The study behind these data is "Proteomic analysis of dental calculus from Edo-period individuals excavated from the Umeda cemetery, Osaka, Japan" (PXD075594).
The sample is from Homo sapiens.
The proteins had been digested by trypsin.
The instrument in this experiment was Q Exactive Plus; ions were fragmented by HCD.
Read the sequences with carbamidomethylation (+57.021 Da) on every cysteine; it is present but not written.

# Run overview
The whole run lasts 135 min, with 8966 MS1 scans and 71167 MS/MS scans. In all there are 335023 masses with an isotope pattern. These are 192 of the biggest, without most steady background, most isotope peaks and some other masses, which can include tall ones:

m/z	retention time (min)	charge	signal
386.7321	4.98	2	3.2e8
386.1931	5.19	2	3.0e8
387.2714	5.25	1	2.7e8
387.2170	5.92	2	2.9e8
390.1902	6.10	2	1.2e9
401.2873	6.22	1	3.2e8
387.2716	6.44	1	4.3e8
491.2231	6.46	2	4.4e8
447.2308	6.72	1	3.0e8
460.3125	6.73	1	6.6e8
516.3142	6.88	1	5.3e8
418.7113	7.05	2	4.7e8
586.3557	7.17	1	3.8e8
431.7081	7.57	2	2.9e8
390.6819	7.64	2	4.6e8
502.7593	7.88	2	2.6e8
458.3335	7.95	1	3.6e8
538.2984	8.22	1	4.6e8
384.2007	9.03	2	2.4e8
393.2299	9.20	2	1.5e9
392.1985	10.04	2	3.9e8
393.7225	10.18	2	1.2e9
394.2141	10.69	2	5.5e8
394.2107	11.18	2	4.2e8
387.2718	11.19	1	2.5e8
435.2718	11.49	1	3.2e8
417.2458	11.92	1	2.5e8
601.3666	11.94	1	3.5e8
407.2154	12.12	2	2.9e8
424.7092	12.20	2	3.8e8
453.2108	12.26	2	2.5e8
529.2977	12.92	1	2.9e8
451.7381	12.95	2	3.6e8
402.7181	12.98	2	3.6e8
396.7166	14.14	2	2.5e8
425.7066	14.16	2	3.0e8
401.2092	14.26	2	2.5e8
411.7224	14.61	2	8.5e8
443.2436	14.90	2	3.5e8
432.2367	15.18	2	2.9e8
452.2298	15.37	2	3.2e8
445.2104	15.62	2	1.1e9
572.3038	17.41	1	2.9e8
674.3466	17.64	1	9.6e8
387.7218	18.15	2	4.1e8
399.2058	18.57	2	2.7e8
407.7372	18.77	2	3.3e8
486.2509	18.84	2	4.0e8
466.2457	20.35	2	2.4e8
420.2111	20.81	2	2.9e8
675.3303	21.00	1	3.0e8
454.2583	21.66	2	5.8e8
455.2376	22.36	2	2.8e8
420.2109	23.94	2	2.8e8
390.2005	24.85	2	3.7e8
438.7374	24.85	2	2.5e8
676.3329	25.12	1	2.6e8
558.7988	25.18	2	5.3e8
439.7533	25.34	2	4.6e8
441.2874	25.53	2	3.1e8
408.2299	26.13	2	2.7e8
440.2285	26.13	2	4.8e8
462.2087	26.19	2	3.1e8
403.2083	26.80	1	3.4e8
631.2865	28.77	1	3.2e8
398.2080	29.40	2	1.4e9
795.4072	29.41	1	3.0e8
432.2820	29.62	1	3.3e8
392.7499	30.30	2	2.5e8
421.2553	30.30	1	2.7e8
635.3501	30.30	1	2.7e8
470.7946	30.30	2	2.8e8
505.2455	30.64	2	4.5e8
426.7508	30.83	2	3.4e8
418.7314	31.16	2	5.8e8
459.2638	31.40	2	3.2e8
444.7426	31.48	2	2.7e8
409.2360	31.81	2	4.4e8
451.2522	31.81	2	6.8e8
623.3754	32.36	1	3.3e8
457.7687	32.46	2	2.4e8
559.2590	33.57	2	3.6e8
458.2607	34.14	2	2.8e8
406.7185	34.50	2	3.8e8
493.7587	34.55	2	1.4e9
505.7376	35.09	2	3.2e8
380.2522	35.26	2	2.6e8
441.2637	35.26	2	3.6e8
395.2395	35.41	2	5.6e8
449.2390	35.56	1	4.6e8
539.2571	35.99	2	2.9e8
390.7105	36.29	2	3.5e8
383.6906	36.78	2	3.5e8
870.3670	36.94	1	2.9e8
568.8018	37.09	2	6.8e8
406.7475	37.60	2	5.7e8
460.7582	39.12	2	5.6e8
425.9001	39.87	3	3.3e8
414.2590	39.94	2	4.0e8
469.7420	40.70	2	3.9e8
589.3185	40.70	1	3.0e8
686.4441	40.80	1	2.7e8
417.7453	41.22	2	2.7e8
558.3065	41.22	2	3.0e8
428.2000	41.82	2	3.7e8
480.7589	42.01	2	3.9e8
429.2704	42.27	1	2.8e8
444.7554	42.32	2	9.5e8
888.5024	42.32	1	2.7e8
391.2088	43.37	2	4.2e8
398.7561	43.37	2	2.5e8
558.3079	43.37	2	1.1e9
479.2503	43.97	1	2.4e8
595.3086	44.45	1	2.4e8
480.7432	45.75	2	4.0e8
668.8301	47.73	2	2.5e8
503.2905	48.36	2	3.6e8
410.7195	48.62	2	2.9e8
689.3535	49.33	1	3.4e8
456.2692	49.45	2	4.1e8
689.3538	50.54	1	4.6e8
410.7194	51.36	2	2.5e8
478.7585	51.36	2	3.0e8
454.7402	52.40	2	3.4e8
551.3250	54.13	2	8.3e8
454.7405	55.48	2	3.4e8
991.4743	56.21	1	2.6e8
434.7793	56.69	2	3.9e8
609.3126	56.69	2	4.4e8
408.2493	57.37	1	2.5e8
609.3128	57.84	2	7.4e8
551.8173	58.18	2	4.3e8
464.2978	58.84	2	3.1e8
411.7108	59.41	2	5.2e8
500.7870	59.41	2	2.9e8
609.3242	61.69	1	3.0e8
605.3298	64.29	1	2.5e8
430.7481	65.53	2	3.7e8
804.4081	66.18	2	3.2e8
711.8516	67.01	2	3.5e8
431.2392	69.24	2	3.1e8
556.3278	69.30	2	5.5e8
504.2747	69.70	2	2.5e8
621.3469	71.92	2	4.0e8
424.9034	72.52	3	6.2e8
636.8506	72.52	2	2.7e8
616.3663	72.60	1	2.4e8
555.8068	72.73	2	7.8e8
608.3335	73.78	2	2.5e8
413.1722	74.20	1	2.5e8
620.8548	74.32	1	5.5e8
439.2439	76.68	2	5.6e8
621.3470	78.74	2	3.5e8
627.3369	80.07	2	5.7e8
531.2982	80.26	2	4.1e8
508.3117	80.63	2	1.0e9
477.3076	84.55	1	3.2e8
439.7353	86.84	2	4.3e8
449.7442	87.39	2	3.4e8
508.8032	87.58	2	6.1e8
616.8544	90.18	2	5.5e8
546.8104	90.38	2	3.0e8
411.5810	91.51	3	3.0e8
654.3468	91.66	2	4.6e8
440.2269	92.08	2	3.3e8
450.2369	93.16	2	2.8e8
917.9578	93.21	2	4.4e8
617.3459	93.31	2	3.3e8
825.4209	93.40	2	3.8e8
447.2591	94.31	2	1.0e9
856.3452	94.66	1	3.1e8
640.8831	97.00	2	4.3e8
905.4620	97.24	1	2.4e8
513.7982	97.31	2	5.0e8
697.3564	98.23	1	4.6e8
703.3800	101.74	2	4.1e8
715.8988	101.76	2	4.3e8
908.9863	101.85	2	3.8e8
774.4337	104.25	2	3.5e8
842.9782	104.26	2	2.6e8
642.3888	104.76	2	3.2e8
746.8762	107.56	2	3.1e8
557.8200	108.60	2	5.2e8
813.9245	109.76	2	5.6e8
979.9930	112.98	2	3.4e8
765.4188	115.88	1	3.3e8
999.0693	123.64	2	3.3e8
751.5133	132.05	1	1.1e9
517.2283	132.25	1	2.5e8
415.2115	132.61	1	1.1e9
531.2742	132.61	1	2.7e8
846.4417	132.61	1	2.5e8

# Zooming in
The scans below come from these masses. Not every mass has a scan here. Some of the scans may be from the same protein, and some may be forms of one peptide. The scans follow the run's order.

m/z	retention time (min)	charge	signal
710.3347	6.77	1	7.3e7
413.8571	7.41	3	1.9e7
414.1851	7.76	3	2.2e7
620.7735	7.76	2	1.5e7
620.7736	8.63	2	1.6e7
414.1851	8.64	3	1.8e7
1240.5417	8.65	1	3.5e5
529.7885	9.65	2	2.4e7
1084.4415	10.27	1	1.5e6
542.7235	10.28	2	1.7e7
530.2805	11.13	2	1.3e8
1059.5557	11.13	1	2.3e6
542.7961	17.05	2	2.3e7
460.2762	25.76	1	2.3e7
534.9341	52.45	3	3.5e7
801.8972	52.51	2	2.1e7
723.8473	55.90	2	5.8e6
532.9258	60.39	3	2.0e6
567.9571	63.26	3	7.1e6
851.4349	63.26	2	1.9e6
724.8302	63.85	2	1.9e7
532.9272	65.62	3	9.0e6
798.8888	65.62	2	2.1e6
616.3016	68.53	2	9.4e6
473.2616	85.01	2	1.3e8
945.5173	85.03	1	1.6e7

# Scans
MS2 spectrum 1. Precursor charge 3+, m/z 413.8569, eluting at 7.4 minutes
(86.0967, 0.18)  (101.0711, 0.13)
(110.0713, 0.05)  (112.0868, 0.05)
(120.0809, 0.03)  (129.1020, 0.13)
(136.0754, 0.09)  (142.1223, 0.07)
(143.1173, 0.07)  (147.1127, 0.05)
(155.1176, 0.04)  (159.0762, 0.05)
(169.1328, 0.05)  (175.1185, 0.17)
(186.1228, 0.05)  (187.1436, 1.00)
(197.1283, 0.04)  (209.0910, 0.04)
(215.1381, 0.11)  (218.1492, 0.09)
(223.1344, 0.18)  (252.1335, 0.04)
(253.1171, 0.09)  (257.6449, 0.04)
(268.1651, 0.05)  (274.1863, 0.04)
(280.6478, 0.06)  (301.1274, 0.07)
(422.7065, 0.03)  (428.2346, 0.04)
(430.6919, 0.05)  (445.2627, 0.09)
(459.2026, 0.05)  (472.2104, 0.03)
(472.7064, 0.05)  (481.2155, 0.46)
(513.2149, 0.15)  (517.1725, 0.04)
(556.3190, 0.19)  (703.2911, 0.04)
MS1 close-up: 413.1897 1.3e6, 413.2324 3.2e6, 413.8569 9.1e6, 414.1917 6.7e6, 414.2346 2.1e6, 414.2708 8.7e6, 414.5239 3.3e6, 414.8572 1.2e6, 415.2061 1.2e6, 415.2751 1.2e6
Interpreted peaks:
175.1185  y1 +R
445.2627  y3 +NR
223.1344  y3²⁺
280.6478  y4²⁺ +N(+0.98)
513.2149  y8²⁺
215.1381  b2 +TI
428.2346  y3-NH3
703.2911  y5-NH3
481.2155  y8-CH4SO²⁺
197.1283  b2-H2O
187.1436  a2
159.0762  internal TG
86.0967  imm L/I
112.0868  imm R-NH3
Best candidate: TITGM(+15.99)CN(+0.98)NRR [low, 55%]
Source protein: Myeloperoxidase (MPO, P05164), if the peptide is right

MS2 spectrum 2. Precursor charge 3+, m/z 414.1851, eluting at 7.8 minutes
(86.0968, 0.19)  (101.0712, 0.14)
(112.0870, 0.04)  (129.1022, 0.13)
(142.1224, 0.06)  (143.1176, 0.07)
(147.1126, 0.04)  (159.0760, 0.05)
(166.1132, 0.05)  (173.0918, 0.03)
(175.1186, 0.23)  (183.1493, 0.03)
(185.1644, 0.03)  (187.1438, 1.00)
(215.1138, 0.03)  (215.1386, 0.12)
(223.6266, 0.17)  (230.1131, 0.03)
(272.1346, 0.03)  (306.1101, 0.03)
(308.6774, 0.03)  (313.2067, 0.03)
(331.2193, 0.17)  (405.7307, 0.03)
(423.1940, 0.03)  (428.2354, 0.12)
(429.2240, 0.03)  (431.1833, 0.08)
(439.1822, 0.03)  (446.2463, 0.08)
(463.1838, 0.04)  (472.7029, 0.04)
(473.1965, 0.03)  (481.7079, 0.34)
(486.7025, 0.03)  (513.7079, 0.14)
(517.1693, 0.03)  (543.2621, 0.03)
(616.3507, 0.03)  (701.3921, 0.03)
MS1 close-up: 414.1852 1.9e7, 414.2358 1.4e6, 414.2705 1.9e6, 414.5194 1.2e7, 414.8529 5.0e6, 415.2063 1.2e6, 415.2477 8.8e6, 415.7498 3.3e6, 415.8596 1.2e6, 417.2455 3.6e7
Interpreted peaks:
175.1186  y1 +R
331.2193  y2 +R
166.1132  y2²⁺
446.2463  y3 +N(+0.98)
223.6266  y3²⁺
463.1838  y7²⁺
513.7079  y8²⁺ +T
215.1386  b2 +TI
313.2067  y2-H2O
428.2354  y3-H2O
429.2240  y3-NH3
215.1138  y3-NH3²⁺
543.2621  y4-H2O
431.1833  y7-CH4SO²⁺
481.7079  y8-CH4SO²⁺
187.1438  a2
159.0760  internal TG
272.1346  internal N(+0.98)R
306.1101  internal TGM(+15.99)
86.0968  imm L/I
112.0870  imm R-NH3
Best candidate: TITGM(+15.99)CN(+0.98)N(+0.98)RR [high, 98%]
Source protein: Myeloperoxidase (MPO, P05164)

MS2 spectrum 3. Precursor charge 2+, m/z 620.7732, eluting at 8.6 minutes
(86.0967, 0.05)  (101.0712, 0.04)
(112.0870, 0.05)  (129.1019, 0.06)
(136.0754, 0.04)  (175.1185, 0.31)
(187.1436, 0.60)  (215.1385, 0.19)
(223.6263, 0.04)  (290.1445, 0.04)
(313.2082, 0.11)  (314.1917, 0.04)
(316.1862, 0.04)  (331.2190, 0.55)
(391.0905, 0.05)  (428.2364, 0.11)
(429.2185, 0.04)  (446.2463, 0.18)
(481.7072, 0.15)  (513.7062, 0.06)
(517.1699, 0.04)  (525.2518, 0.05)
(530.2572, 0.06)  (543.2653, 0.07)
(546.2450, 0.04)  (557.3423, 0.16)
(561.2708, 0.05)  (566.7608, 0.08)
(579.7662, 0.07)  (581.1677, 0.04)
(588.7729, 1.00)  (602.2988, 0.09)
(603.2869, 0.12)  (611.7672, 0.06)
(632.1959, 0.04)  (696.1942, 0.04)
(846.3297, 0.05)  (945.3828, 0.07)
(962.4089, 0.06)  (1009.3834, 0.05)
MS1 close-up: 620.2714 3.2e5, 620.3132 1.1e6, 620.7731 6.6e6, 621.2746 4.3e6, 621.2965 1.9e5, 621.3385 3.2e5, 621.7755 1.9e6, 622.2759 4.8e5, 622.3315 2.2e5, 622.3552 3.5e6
Same neutral mass as scan 2, in a different charge state. Shared peaks include that scan's b2, y1, y2, y3 and y8²⁺.
Interpreted peaks:
175.1185  y1 +R
331.2190  y2 +R
446.2463  y3 +N(+0.98)
561.2708  y4 +N(+0.98)
513.7062  y8²⁺
215.1385  b2 +TI
316.1862  b3 +T
313.2082  y2-H2O
314.1917  y2-NH3
428.2364  y3-H2O
429.2185  y3-NH3
543.2653  y4-H2O
962.4089  y8-CH4SO
1009.3834  y8-NH3
481.7072  y8-CH4SO²⁺
846.3297  b8-CH4SO
187.1436  a2
588.7729  precursor-CH4SO²⁺
611.7672  precursor-H2O²⁺
391.0905  internal CN(+0.98)N(+0.98)
86.0967  imm L/I
112.0870  imm R-NH3
Best candidate: TITGM(+15.99)CN(+0.98)N(+0.98)RR [high, 99%]
Source protein: Myeloperoxidase (MPO, P05164)

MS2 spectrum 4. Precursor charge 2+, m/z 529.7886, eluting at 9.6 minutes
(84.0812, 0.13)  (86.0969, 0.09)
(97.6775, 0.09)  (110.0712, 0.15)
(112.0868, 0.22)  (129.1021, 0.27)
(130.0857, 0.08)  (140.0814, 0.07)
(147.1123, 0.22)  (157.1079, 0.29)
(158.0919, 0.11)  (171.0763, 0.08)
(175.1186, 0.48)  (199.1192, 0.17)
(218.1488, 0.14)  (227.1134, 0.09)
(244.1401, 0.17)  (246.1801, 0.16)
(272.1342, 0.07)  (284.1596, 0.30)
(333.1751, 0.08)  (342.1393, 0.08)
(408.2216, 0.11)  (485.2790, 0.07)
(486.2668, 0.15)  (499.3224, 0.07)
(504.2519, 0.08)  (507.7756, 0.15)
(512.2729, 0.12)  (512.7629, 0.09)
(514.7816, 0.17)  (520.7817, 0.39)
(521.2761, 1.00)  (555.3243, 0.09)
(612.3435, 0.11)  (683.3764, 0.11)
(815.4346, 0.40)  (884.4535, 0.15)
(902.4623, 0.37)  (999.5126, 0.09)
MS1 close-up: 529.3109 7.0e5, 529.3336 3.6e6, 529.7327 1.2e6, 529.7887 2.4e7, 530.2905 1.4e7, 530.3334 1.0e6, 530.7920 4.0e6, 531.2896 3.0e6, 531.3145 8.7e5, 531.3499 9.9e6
Interpreted peaks:
175.1186  y1 +R
504.2519  y5
815.4346  y8 +PTL
408.2216  y8²⁺
902.4623  y9 +S
244.1401  b2 +RS
555.3243  b5 +PTL
612.3435  b6 +G
683.3764  b7 +A
884.4535  b9 +SN
157.1079  y1-H2O
158.0919  y1-NH3
272.1342  y2-NH3
227.1134  b2-NH3
520.7817  precursor-H2O²⁺
521.2761  precursor-NH3²⁺
86.0969  imm L/I
112.0868  imm R-NH3
Best candidate: RSPTLGASNR [high, 99%]
Source protein: Myeloperoxidase (MPO, P05164)

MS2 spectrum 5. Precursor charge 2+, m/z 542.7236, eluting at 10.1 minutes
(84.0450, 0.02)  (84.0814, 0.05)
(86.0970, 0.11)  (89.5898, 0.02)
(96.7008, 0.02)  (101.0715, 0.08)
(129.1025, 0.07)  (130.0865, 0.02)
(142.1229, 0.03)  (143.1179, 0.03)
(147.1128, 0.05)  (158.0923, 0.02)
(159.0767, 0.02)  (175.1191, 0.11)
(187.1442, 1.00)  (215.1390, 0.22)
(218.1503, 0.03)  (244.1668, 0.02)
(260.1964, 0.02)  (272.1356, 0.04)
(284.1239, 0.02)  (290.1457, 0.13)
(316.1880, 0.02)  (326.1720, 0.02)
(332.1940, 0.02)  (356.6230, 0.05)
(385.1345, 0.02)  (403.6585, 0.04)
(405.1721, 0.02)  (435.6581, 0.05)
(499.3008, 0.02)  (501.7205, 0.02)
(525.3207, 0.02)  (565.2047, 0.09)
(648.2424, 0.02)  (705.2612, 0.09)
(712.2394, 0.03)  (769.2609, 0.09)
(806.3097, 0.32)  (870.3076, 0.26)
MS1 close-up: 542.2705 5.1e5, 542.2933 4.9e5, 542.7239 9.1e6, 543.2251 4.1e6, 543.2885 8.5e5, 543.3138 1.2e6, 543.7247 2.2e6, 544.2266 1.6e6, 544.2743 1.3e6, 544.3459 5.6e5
Compared with scan 3, this peptide measures about 156.10 Da lighter. Recurring here: that scan's b2, b3 and y1. Moved by the same mass, divided by the ion's charge: scan 3's y3 to 290.1457 (y2 here), y4 to 405.1721 (y3 here), y8²⁺ to 435.6581 (y7²⁺ here).
Interpreted peaks:
175.1191  y1 +R
290.1457  y2 +N(+0.98)
405.1721  y3 +N(+0.98)
565.2047  y4 +C
712.2394  y5 +M(+15.99)
356.6230  y5²⁺
769.2609  y6 +G
385.1345  y6²⁺
870.3076  y7 +T
435.6581  y7²⁺
215.1390  b2 +TI
316.1880  b3 +T
158.0923  y1-NH3
272.1356  y2-H2O
648.2424  y5-CH4SO
705.2612  y6-CH4SO
806.3097  y7-CH4SO
403.6585  y7-CH4SO²⁺
187.1442  a2
159.0767  internal TG
86.0970  imm L/I
Best candidate: TITGM(+15.99)CN(+0.98)N(+0.98)R [high, 99%]
Source protein: Myeloperoxidase (MPO, P05164)

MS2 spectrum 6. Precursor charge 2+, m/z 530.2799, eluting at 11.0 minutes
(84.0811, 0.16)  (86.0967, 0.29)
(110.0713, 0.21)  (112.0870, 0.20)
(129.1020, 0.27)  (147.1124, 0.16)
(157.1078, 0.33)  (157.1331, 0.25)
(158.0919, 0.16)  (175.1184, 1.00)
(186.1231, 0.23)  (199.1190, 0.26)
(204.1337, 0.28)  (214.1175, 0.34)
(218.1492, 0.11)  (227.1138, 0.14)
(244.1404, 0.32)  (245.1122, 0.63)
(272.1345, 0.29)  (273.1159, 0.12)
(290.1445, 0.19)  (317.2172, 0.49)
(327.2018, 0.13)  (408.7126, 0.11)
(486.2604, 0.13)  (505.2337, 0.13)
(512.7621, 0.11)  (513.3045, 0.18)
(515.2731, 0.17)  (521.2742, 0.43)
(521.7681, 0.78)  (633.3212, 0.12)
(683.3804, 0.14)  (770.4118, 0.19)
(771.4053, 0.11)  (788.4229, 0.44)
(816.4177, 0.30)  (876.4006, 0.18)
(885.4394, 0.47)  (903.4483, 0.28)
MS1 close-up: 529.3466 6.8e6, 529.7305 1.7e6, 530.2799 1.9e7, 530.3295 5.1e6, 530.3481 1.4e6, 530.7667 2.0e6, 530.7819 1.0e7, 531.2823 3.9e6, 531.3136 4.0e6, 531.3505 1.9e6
Relative to scan 4, the neutral mass is about 0.98 Da heavier. Shared peaks include scan 4's b2, b7 and y1. Shifted by that mass, divided by the ion's charge: scan 4's b9 to 885.4394, y5 to 505.2337, y8 to 816.4177, y8²⁺ to 408.7126, y9 to 903.4483.
Interpreted peaks:
175.1184  y1 +R
290.1445  y2 +N(+0.98)
505.2337  y5 +GAS
816.4177  y8 +PTL
408.7126  y8²⁺
903.4483  y9 +S
244.1404  b2 +RS
683.3804  b7
770.4118  b8 +S
885.4394  b9 +N(+0.98)
157.1078  y1-H2O
158.0919  y1-NH3
272.1345  y2-H2O
273.1159  y2-NH3
227.1138  b2-NH3
521.2742  precursor-H2O²⁺
521.7681  precursor-NH3²⁺
86.0967  imm L/I
112.0870  imm R-NH3
Best candidate: RSPTLGASN(+0.98)R [high, 99%]
Source protein: Myeloperoxidase (MPO, P05164)

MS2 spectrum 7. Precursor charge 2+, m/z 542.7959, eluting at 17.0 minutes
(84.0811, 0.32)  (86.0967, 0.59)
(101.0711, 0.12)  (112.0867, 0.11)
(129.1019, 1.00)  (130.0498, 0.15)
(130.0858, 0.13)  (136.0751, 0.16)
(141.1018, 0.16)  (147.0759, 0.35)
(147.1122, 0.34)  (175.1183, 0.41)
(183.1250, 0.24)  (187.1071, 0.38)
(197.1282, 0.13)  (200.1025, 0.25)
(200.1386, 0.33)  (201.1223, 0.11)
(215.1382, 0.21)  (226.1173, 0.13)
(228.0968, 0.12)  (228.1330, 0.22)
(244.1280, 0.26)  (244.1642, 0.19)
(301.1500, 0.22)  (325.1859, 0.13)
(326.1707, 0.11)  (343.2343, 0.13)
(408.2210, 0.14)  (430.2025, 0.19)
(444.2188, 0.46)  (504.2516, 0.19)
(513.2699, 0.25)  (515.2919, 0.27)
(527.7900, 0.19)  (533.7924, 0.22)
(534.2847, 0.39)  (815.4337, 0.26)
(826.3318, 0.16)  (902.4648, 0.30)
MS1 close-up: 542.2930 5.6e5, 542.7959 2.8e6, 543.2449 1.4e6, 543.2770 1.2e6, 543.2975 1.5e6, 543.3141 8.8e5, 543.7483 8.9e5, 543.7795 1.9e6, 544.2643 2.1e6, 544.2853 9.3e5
Interpreted peaks:
175.1183  y1 +R
504.2516  y5
815.4337  y8 +PTL
408.2210  y8²⁺
902.4648  y9 +S
183.1250  b1 +(+26.02)-R
430.2025  y4-NH3
533.7924  precursor-H2O²⁺
534.2847  precursor-NH3²⁺
86.0967  imm L/I
112.0867  imm R-NH3
Best candidate: (+26.02)-RSPTLGASNR [low, 40%]
Source protein: Myeloperoxidase (MPO, P05164), if the peptide is right

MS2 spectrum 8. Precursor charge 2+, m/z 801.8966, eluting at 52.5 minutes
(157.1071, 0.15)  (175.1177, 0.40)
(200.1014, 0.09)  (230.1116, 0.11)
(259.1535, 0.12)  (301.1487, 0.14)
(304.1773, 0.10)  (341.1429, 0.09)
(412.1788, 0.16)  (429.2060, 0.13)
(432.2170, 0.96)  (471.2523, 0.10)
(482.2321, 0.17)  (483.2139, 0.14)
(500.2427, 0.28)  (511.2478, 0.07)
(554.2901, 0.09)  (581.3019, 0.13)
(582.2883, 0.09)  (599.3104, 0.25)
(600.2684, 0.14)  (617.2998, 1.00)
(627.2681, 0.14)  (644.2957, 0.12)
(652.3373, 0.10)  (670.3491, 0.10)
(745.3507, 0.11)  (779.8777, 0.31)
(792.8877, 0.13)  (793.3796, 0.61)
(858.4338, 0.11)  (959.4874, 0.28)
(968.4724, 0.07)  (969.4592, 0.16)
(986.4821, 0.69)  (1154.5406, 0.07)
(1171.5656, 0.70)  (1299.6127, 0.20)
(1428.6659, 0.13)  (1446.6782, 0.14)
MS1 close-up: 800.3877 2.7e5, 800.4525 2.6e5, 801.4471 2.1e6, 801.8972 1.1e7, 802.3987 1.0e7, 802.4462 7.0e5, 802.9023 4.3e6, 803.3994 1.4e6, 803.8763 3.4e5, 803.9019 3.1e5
Interpreted peaks:
175.1177  y1 +R
432.2170  y3 +QE
644.2957  y5 +PD
986.4821  y8 +QLT
1446.6782  y12
304.1773  b2 +RF
617.2998  b5 +PTD
745.3507  b6 +Q
858.4338  b7 +L
959.4874  b8 +T
1171.5656  b10 +PD
1299.6127  b11 +Q
1428.6659  b12 +E
157.1071  y1-H2O
627.2681  y5-NH3
968.4724  y8-H2O
969.4592  y8-NH3
600.2684  b5-NH3
1154.5406  b10-NH3
792.8877  precursor-H2O²⁺
793.3796  precursor-NH3²⁺
341.1429  internal PDQ
Best candidate: RFPTDQLTPDQER [high, 99%]
Source protein: Myeloperoxidase (MPO, P05164)

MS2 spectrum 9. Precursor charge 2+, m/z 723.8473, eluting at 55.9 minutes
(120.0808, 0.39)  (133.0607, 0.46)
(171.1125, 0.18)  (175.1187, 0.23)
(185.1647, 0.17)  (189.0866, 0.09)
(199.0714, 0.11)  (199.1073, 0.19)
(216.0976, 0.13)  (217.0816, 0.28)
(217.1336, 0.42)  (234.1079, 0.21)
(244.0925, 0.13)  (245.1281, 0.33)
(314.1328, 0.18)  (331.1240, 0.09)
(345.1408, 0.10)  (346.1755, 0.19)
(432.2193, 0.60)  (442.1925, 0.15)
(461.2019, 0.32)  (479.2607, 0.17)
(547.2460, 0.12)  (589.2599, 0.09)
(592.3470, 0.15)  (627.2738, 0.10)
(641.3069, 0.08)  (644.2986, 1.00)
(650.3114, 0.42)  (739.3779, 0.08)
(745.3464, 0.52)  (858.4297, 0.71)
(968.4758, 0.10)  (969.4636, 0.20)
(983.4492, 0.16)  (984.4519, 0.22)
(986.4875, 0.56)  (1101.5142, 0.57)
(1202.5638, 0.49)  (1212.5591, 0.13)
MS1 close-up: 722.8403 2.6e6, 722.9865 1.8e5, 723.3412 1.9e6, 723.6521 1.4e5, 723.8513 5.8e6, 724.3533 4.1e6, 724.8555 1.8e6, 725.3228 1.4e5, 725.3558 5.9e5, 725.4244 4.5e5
Against scan 8, the neutral mass is about 156.10 Da lighter. Recurring here: that scan's y1, y3, y5 and y8. Shifted by that mass: that scan's b5 to 461.2019 (b4 here), b6 to 589.2599 (b5 here).
Interpreted peaks:
175.1187  y1 +R
432.2193  y3 +QE
547.2460  y4 +D
644.2986  y5 +P
745.3464  y6 +T
858.4297  y7 +L
986.4875  y8 +Q
1101.5142  y9 +D
1202.5638  y10 +T
650.3114  y11²⁺ +P
245.1281  b2 +FP
346.1755  b3 +T
461.2019  b4 +D
589.2599  b5 +Q
627.2738  y5-NH3
968.4758  y8-H2O
969.4636  y8-NH3
641.3069  y11-H2O²⁺
217.1336  a2
171.1125  internal PT-CO
189.0866  internal TD-CO
199.0714  internal TD-H2O
199.1073  internal PT
216.0976  internal DQ-CO
217.0816  internal TD
244.0925  internal DQ
314.1328  internal PTD
345.1408  internal TDQ
442.1925  internal PTDQ
120.0808  imm F
Best candidate: FPTDQLTPDQER [high, 99%]
Source protein: Myeloperoxidase (MPO, P05164)

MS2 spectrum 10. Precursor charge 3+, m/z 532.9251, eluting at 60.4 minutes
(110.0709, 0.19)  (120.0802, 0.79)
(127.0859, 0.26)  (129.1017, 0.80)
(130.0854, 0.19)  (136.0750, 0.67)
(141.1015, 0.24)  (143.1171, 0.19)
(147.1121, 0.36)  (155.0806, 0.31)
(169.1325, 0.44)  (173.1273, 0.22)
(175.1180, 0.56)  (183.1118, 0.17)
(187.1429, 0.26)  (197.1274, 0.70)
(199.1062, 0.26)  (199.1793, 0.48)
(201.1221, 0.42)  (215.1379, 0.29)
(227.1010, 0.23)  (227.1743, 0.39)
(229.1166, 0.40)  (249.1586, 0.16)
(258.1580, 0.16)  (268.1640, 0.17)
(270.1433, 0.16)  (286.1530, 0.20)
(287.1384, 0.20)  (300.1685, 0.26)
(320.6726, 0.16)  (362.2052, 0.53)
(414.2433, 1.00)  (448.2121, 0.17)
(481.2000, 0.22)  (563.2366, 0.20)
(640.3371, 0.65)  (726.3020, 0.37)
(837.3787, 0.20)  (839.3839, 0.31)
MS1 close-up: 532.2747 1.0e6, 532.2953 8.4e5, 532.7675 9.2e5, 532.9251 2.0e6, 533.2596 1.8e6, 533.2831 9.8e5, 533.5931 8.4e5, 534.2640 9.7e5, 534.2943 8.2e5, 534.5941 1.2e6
Interpreted peaks:
175.1180  y1 +R
414.2433  y4 +PAA
640.3371  y6 +PE
320.6726  y6²⁺
229.1166  b2 +LD
481.2000  b4 +HD
300.1685  y3-NH3
201.1221  a2
110.0709  imm H
120.0802  imm F
Best candidate: LDHDLDFTPEPAAR [medium, 75%]
Source protein: Myeloperoxidase (MPO, P05164), if the peptide is right

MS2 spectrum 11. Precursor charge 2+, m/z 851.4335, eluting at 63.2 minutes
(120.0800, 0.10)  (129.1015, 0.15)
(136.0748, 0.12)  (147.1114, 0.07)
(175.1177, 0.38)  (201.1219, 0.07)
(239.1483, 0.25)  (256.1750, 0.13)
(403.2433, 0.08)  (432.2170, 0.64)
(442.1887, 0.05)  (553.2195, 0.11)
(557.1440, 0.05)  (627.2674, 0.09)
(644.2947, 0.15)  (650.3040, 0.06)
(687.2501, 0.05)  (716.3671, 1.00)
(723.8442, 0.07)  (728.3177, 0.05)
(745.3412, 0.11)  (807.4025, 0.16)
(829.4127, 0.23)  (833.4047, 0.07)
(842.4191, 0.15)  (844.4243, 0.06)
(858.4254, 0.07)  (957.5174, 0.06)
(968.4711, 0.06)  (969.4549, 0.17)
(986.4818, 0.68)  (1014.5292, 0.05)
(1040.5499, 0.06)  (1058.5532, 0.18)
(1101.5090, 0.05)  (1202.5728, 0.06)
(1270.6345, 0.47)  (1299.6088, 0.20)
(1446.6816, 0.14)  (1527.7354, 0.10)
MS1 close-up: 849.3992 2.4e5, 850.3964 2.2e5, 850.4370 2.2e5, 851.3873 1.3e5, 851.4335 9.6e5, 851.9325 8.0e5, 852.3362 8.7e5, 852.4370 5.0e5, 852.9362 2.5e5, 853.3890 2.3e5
Relative to scan 8, this peptide measures about 99.07 Da heavier. The peaks in common include that scan's y1, y3, y5, y8 and y12. Shifted by that mass: that scan's b2 to 403.2433 (b3 here), b5 to 716.3671 (b6 here), b6 to 844.4243 (b7 here), b7 to 957.5174 (b8 here), b8 to 1058.5532 (b9 here).
Interpreted peaks:
175.1177  y1 +R
432.2170  y3 +QE
644.2947  y5 +PD
745.3412  y6 +T
858.4254  y7 +L
986.4818  y8 +Q
1101.5090  y9 +D
1299.6088  y11 +PT
650.3040  y11²⁺
1446.6816  y12 +F
723.8442  y12²⁺
256.1750  b2 +VR
403.2433  b3 +F
716.3671  b6 +PTD
844.4243  b7 +Q
957.5174  b8 +L
1058.5532  b9 +T
1270.6345  b11 +PD
1527.7354  b13 +QE
627.2674  y5-NH3
728.3177  y6-NH3
968.4711  y8-H2O
969.4549  y8-NH3
239.1483  b2-NH3
1040.5499  b9-H2O
842.4191  precursor-H2O²⁺
442.1887  internal PTDQ
120.0800  imm F
Best candidate: VRFPTDQLTPDQER [high, 99%]
Source protein: Myeloperoxidase (MPO, P05164)

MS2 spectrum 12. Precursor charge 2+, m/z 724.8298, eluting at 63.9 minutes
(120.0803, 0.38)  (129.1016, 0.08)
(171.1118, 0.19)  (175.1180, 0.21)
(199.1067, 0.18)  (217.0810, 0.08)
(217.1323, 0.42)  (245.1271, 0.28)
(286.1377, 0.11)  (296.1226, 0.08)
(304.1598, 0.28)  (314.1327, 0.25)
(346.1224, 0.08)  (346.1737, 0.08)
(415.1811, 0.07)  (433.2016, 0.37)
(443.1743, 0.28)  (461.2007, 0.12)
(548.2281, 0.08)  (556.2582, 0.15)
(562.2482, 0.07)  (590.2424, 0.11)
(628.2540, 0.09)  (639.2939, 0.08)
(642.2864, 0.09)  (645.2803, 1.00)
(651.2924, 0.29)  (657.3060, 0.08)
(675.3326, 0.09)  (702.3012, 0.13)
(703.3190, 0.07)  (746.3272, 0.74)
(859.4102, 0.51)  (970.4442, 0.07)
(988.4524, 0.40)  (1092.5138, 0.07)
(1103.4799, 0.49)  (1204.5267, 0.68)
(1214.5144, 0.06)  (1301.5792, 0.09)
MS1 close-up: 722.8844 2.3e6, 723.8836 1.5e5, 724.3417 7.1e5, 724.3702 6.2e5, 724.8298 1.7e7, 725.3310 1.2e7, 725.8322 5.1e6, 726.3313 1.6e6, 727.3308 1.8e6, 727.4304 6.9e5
Against scan 9, this peptide measures about 1.96 Da heavier. The peaks in common include scan 9's b2, b3, b4 and y1. Moved by the same mass, divided by the ion's charge: that scan's y8 to 988.4524, y9 to 1103.4799, y10 to 1204.5267, y11²⁺ to 651.2924.
Interpreted peaks:
175.1180  y1 +R
304.1598  y2 +E
433.2016  y3 +Q(+0.98)
548.2281  y4 +D
645.2803  y5 +P
746.3272  y6 +T
859.4102  y7 +L
988.4524  y8 +Q(+0.98)
1103.4799  y9 +D
1204.5267  y10 +T
1301.5792  y11 +P
651.2924  y11²⁺
245.1271  b2 +FP
346.1737  b3 +T
461.2007  b4 +D
590.2424  b5 +Q(+0.98)
703.3190  b6 +L
628.2540  y5-NH3
970.4442  y8-H2O
642.2864  y11-H2O²⁺
217.1323  a2
562.2482  a5
675.3326  a6
171.1118  internal PT-CO
199.1067  internal PT
217.0810  internal TD
296.1226  internal PTD-H2O
314.1327  internal PTD
346.1224  internal TDQ(+0.98)
443.1743  internal PTDQ(+0.98)
556.2582  internal PTDQ(+0.98)L
657.3060  internal PTDQ(+0.98)LT
120.0803  imm F
Best candidate: FPTDQ(+0.98)LTPDQ(+0.98)ER [high, 99%]
Source protein: Myeloperoxidase (MPO, P05164)

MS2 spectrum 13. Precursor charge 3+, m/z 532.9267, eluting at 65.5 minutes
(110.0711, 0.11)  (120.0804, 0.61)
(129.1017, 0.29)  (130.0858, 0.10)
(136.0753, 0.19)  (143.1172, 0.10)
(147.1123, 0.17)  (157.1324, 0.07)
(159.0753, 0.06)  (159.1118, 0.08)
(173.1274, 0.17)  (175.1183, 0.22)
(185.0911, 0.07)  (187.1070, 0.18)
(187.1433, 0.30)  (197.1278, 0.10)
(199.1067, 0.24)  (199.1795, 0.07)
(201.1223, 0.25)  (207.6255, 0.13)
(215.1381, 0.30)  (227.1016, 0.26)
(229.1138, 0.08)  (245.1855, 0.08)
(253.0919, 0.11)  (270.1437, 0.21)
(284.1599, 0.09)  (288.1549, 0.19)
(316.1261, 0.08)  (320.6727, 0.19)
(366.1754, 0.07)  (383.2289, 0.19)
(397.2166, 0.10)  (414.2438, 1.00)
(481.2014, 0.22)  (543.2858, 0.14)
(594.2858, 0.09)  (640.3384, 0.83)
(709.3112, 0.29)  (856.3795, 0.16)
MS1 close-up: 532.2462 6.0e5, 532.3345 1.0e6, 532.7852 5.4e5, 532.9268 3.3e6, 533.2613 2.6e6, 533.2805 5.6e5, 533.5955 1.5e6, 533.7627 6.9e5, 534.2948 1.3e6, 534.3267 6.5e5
Interpreted peaks:
175.1183  y1 +R
414.2438  y4 +PAA
207.6255  y4²⁺
543.2858  y5 +E
640.3384  y6 +P
320.6727  y6²⁺
366.1754  b3 +LDH
481.2014  b4 +D
594.2858  b5 +L
709.3112  b6 +D
856.3795  b7 +F
397.2166  y4-NH3
201.1223  a2
199.1067  internal TP
227.1016  internal PE
253.0919  internal DH
110.0711  imm H
120.0804  imm F
Best candidate: LDHDLDFTPEPAAR [high, 99%]
Source protein: Myeloperoxidase (MPO, P05164)

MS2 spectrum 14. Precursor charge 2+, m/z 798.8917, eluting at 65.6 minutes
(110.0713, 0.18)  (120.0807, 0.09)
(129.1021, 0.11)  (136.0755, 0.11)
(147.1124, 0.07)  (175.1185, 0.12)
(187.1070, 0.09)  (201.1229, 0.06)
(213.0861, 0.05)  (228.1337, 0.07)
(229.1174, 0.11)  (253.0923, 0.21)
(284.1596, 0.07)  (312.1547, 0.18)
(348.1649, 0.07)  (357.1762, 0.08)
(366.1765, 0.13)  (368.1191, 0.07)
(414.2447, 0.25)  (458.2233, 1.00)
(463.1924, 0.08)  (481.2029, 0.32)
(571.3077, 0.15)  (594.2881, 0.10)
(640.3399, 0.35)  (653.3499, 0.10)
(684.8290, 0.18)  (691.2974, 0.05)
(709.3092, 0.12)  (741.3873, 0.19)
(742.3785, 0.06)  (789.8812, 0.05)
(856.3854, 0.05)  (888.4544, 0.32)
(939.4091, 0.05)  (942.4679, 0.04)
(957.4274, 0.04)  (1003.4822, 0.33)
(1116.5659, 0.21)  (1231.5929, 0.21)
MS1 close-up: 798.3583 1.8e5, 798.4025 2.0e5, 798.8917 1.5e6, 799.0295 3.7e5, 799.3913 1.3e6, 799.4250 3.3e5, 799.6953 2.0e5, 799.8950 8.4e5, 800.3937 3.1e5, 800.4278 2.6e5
Same neutral mass as scan 13, at another charge and at about the same time. The peaks in common include scan 13's b3, b4, b5, b6, b7, y1, y4 and y6.
Interpreted peaks:
175.1185  y1 +R
414.2447  y4 +PAA
640.3399  y6 +PE
741.3873  y7 +T
888.4544  y8 +F
1003.4822  y9 +D
1116.5659  y10 +L
1231.5929  y11 +D
684.8290  y12²⁺ +H
229.1174  b2 +LD
366.1765  b3 +H
481.2029  b4 +D
594.2881  b5 +L
709.3092  b6 +D
856.3854  b7 +F
957.4274  b8 +T
348.1649  b3-H2O
463.1924  b4-H2O
691.2974  b6-H2O
201.1229  a2
789.8812  precursor-H2O²⁺
253.0923  internal DH
368.1191  internal DHD
110.0713  imm H
120.0807  imm F
Best candidate: LDHDLDFTPEPAAR [fairly high, 90%]
Source protein: Myeloperoxidase (MPO, P05164)

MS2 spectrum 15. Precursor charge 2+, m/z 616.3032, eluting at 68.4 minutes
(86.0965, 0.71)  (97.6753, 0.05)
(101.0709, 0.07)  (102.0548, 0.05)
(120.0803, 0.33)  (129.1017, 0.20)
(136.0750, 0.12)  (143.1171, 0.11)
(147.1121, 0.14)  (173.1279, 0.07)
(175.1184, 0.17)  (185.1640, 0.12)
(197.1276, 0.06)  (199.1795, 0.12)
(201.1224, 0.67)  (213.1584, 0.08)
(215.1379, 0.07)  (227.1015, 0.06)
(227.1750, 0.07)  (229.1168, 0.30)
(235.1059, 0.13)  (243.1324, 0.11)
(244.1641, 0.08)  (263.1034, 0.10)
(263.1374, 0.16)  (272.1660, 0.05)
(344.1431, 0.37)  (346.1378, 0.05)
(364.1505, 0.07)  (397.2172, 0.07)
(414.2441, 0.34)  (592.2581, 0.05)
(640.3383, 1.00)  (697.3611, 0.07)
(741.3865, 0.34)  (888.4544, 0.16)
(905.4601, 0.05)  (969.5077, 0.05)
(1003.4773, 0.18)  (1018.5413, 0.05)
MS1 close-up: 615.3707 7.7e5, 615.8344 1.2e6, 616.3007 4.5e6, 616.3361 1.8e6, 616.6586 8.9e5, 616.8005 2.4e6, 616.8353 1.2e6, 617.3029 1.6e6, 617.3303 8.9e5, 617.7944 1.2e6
Compared with scan 13, this peptide measures about 365.17 Da lighter. Recurring here: that scan's y1, y4 and y6. Moved by the same mass: scan 13's b5 to 229.1168 (b2 here), b6 to 344.1431 (b3 here).
Interpreted peaks:
175.1184  y1 +R
414.2441  y4 +PAA
640.3383  y6 +PE
741.3865  y7 +T
888.4544  y8 +F
1003.4773  y9 +D
229.1168  b2 +DL
344.1431  b3 +D
592.2581  b5 +FT
397.2172  y4-NH3
201.1224  a2
227.1015  internal PE
235.1059  internal DF-CO
263.1034  internal DF
346.1378  internal DFT-H2O
364.1505  internal DFT
86.0965  imm L/I
102.0548  imm E
120.0803  imm F
Best candidate: DLDFTPEPAAR [high, 99%]
Source protein: Myeloperoxidase (MPO, P05164)

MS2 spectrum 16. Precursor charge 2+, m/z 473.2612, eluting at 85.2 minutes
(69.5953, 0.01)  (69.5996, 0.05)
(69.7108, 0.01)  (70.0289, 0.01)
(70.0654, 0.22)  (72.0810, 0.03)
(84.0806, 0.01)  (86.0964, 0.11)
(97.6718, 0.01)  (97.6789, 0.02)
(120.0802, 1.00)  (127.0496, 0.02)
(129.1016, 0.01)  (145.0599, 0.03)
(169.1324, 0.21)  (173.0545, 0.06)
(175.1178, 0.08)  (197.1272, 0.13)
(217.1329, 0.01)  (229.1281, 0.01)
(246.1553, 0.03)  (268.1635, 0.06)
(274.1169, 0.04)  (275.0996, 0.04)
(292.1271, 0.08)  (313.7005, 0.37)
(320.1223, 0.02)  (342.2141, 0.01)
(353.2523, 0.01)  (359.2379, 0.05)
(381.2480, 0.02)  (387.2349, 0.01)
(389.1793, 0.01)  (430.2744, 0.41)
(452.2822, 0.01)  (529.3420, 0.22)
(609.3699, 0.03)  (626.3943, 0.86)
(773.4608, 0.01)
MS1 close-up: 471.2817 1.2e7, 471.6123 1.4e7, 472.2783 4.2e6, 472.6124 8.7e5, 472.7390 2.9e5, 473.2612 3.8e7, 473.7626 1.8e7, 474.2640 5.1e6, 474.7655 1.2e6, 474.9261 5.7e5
Interpreted peaks:
175.1178  y1 +R
246.1553  y2 +A
359.2379  y3 +L
430.2744  y4 +A
529.3420  y5 +V
626.3943  y6 +P
313.7005  y6²⁺
773.4608  y7 +F
387.2349  y7²⁺
173.0545  b2 +N(+0.98)G
320.1223  b3 +F
229.1281  y2-NH3
342.2141  y3-NH3
609.3699  y6-NH3
145.0599  a2
292.1271  a3
169.1324  internal PV-CO
197.1272  internal PV
268.1635  internal PVA
381.2480  internal PVAL
452.2822  internal PVALA
70.0654  imm P
72.0810  imm V
86.0964  imm L/I
120.0802  imm F
Best candidate: N(+0.98)GFPVALAR [high, 98%]
Source protein: Myeloperoxidase (MPO, P05164)

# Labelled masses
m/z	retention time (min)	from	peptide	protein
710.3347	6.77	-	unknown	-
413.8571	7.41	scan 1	TITGM(+15.99)CN(+0.98)NRR (uncertain)	MPO, if the peptide is right
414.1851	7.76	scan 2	TITGM(+15.99)CN(+0.98)N(+0.98)RR	MPO
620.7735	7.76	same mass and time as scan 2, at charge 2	TITGM(+15.99)CN(+0.98)N(+0.98)RR	MPO
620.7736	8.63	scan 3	TITGM(+15.99)CN(+0.98)N(+0.98)RR	MPO
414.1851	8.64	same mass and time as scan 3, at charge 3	TITGM(+15.99)CN(+0.98)N(+0.98)RR	MPO
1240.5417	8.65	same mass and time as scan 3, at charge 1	TITGM(+15.99)CN(+0.98)N(+0.98)RR	MPO
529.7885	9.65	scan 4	RSPTLGASNR	MPO
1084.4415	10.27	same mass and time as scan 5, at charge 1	TITGM(+15.99)CN(+0.98)N(+0.98)R	MPO
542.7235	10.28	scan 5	TITGM(+15.99)CN(+0.98)N(+0.98)R	MPO
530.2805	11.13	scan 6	RSPTLGASN(+0.98)R	MPO
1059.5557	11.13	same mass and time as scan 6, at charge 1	RSPTLGASN(+0.98)R	MPO
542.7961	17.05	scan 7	(+26.02)-RSPTLGASNR (only a guess)	MPO, if the peptide is right
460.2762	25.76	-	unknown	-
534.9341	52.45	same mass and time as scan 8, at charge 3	RFPTDQLTPDQER	MPO
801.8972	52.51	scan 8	RFPTDQLTPDQER	MPO
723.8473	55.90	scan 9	FPTDQLTPDQER	MPO
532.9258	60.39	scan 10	LDHDLDFTPEPAAR (uncertain)	MPO, if the peptide is right
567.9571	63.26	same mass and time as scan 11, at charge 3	VRFPTDQLTPDQER	MPO
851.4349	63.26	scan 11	VRFPTDQLTPDQER	MPO
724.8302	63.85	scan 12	FPTDQ(+0.98)LTPDQ(+0.98)ER	MPO
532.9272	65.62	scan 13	LDHDLDFTPEPAAR	MPO
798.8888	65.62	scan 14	LDHDLDFTPEPAAR	MPO
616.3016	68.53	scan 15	DLDFTPEPAAR	MPO
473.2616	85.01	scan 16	N(+0.98)GFPVALAR	MPO
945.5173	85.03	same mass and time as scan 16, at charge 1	N(+0.98)GFPVALAR	MPO

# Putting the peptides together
- Scans 2, 3, 4, 5, 6, 8, 9, 11, 12, 13, 14, 15 and 16: 9 peptides of Myeloperoxidase (MPO, P05164). These scans cover residues 175-193, 220-228, 235-248 and 259-272 of its 745 residues. Scans 1, 7 and 10 may belong here too.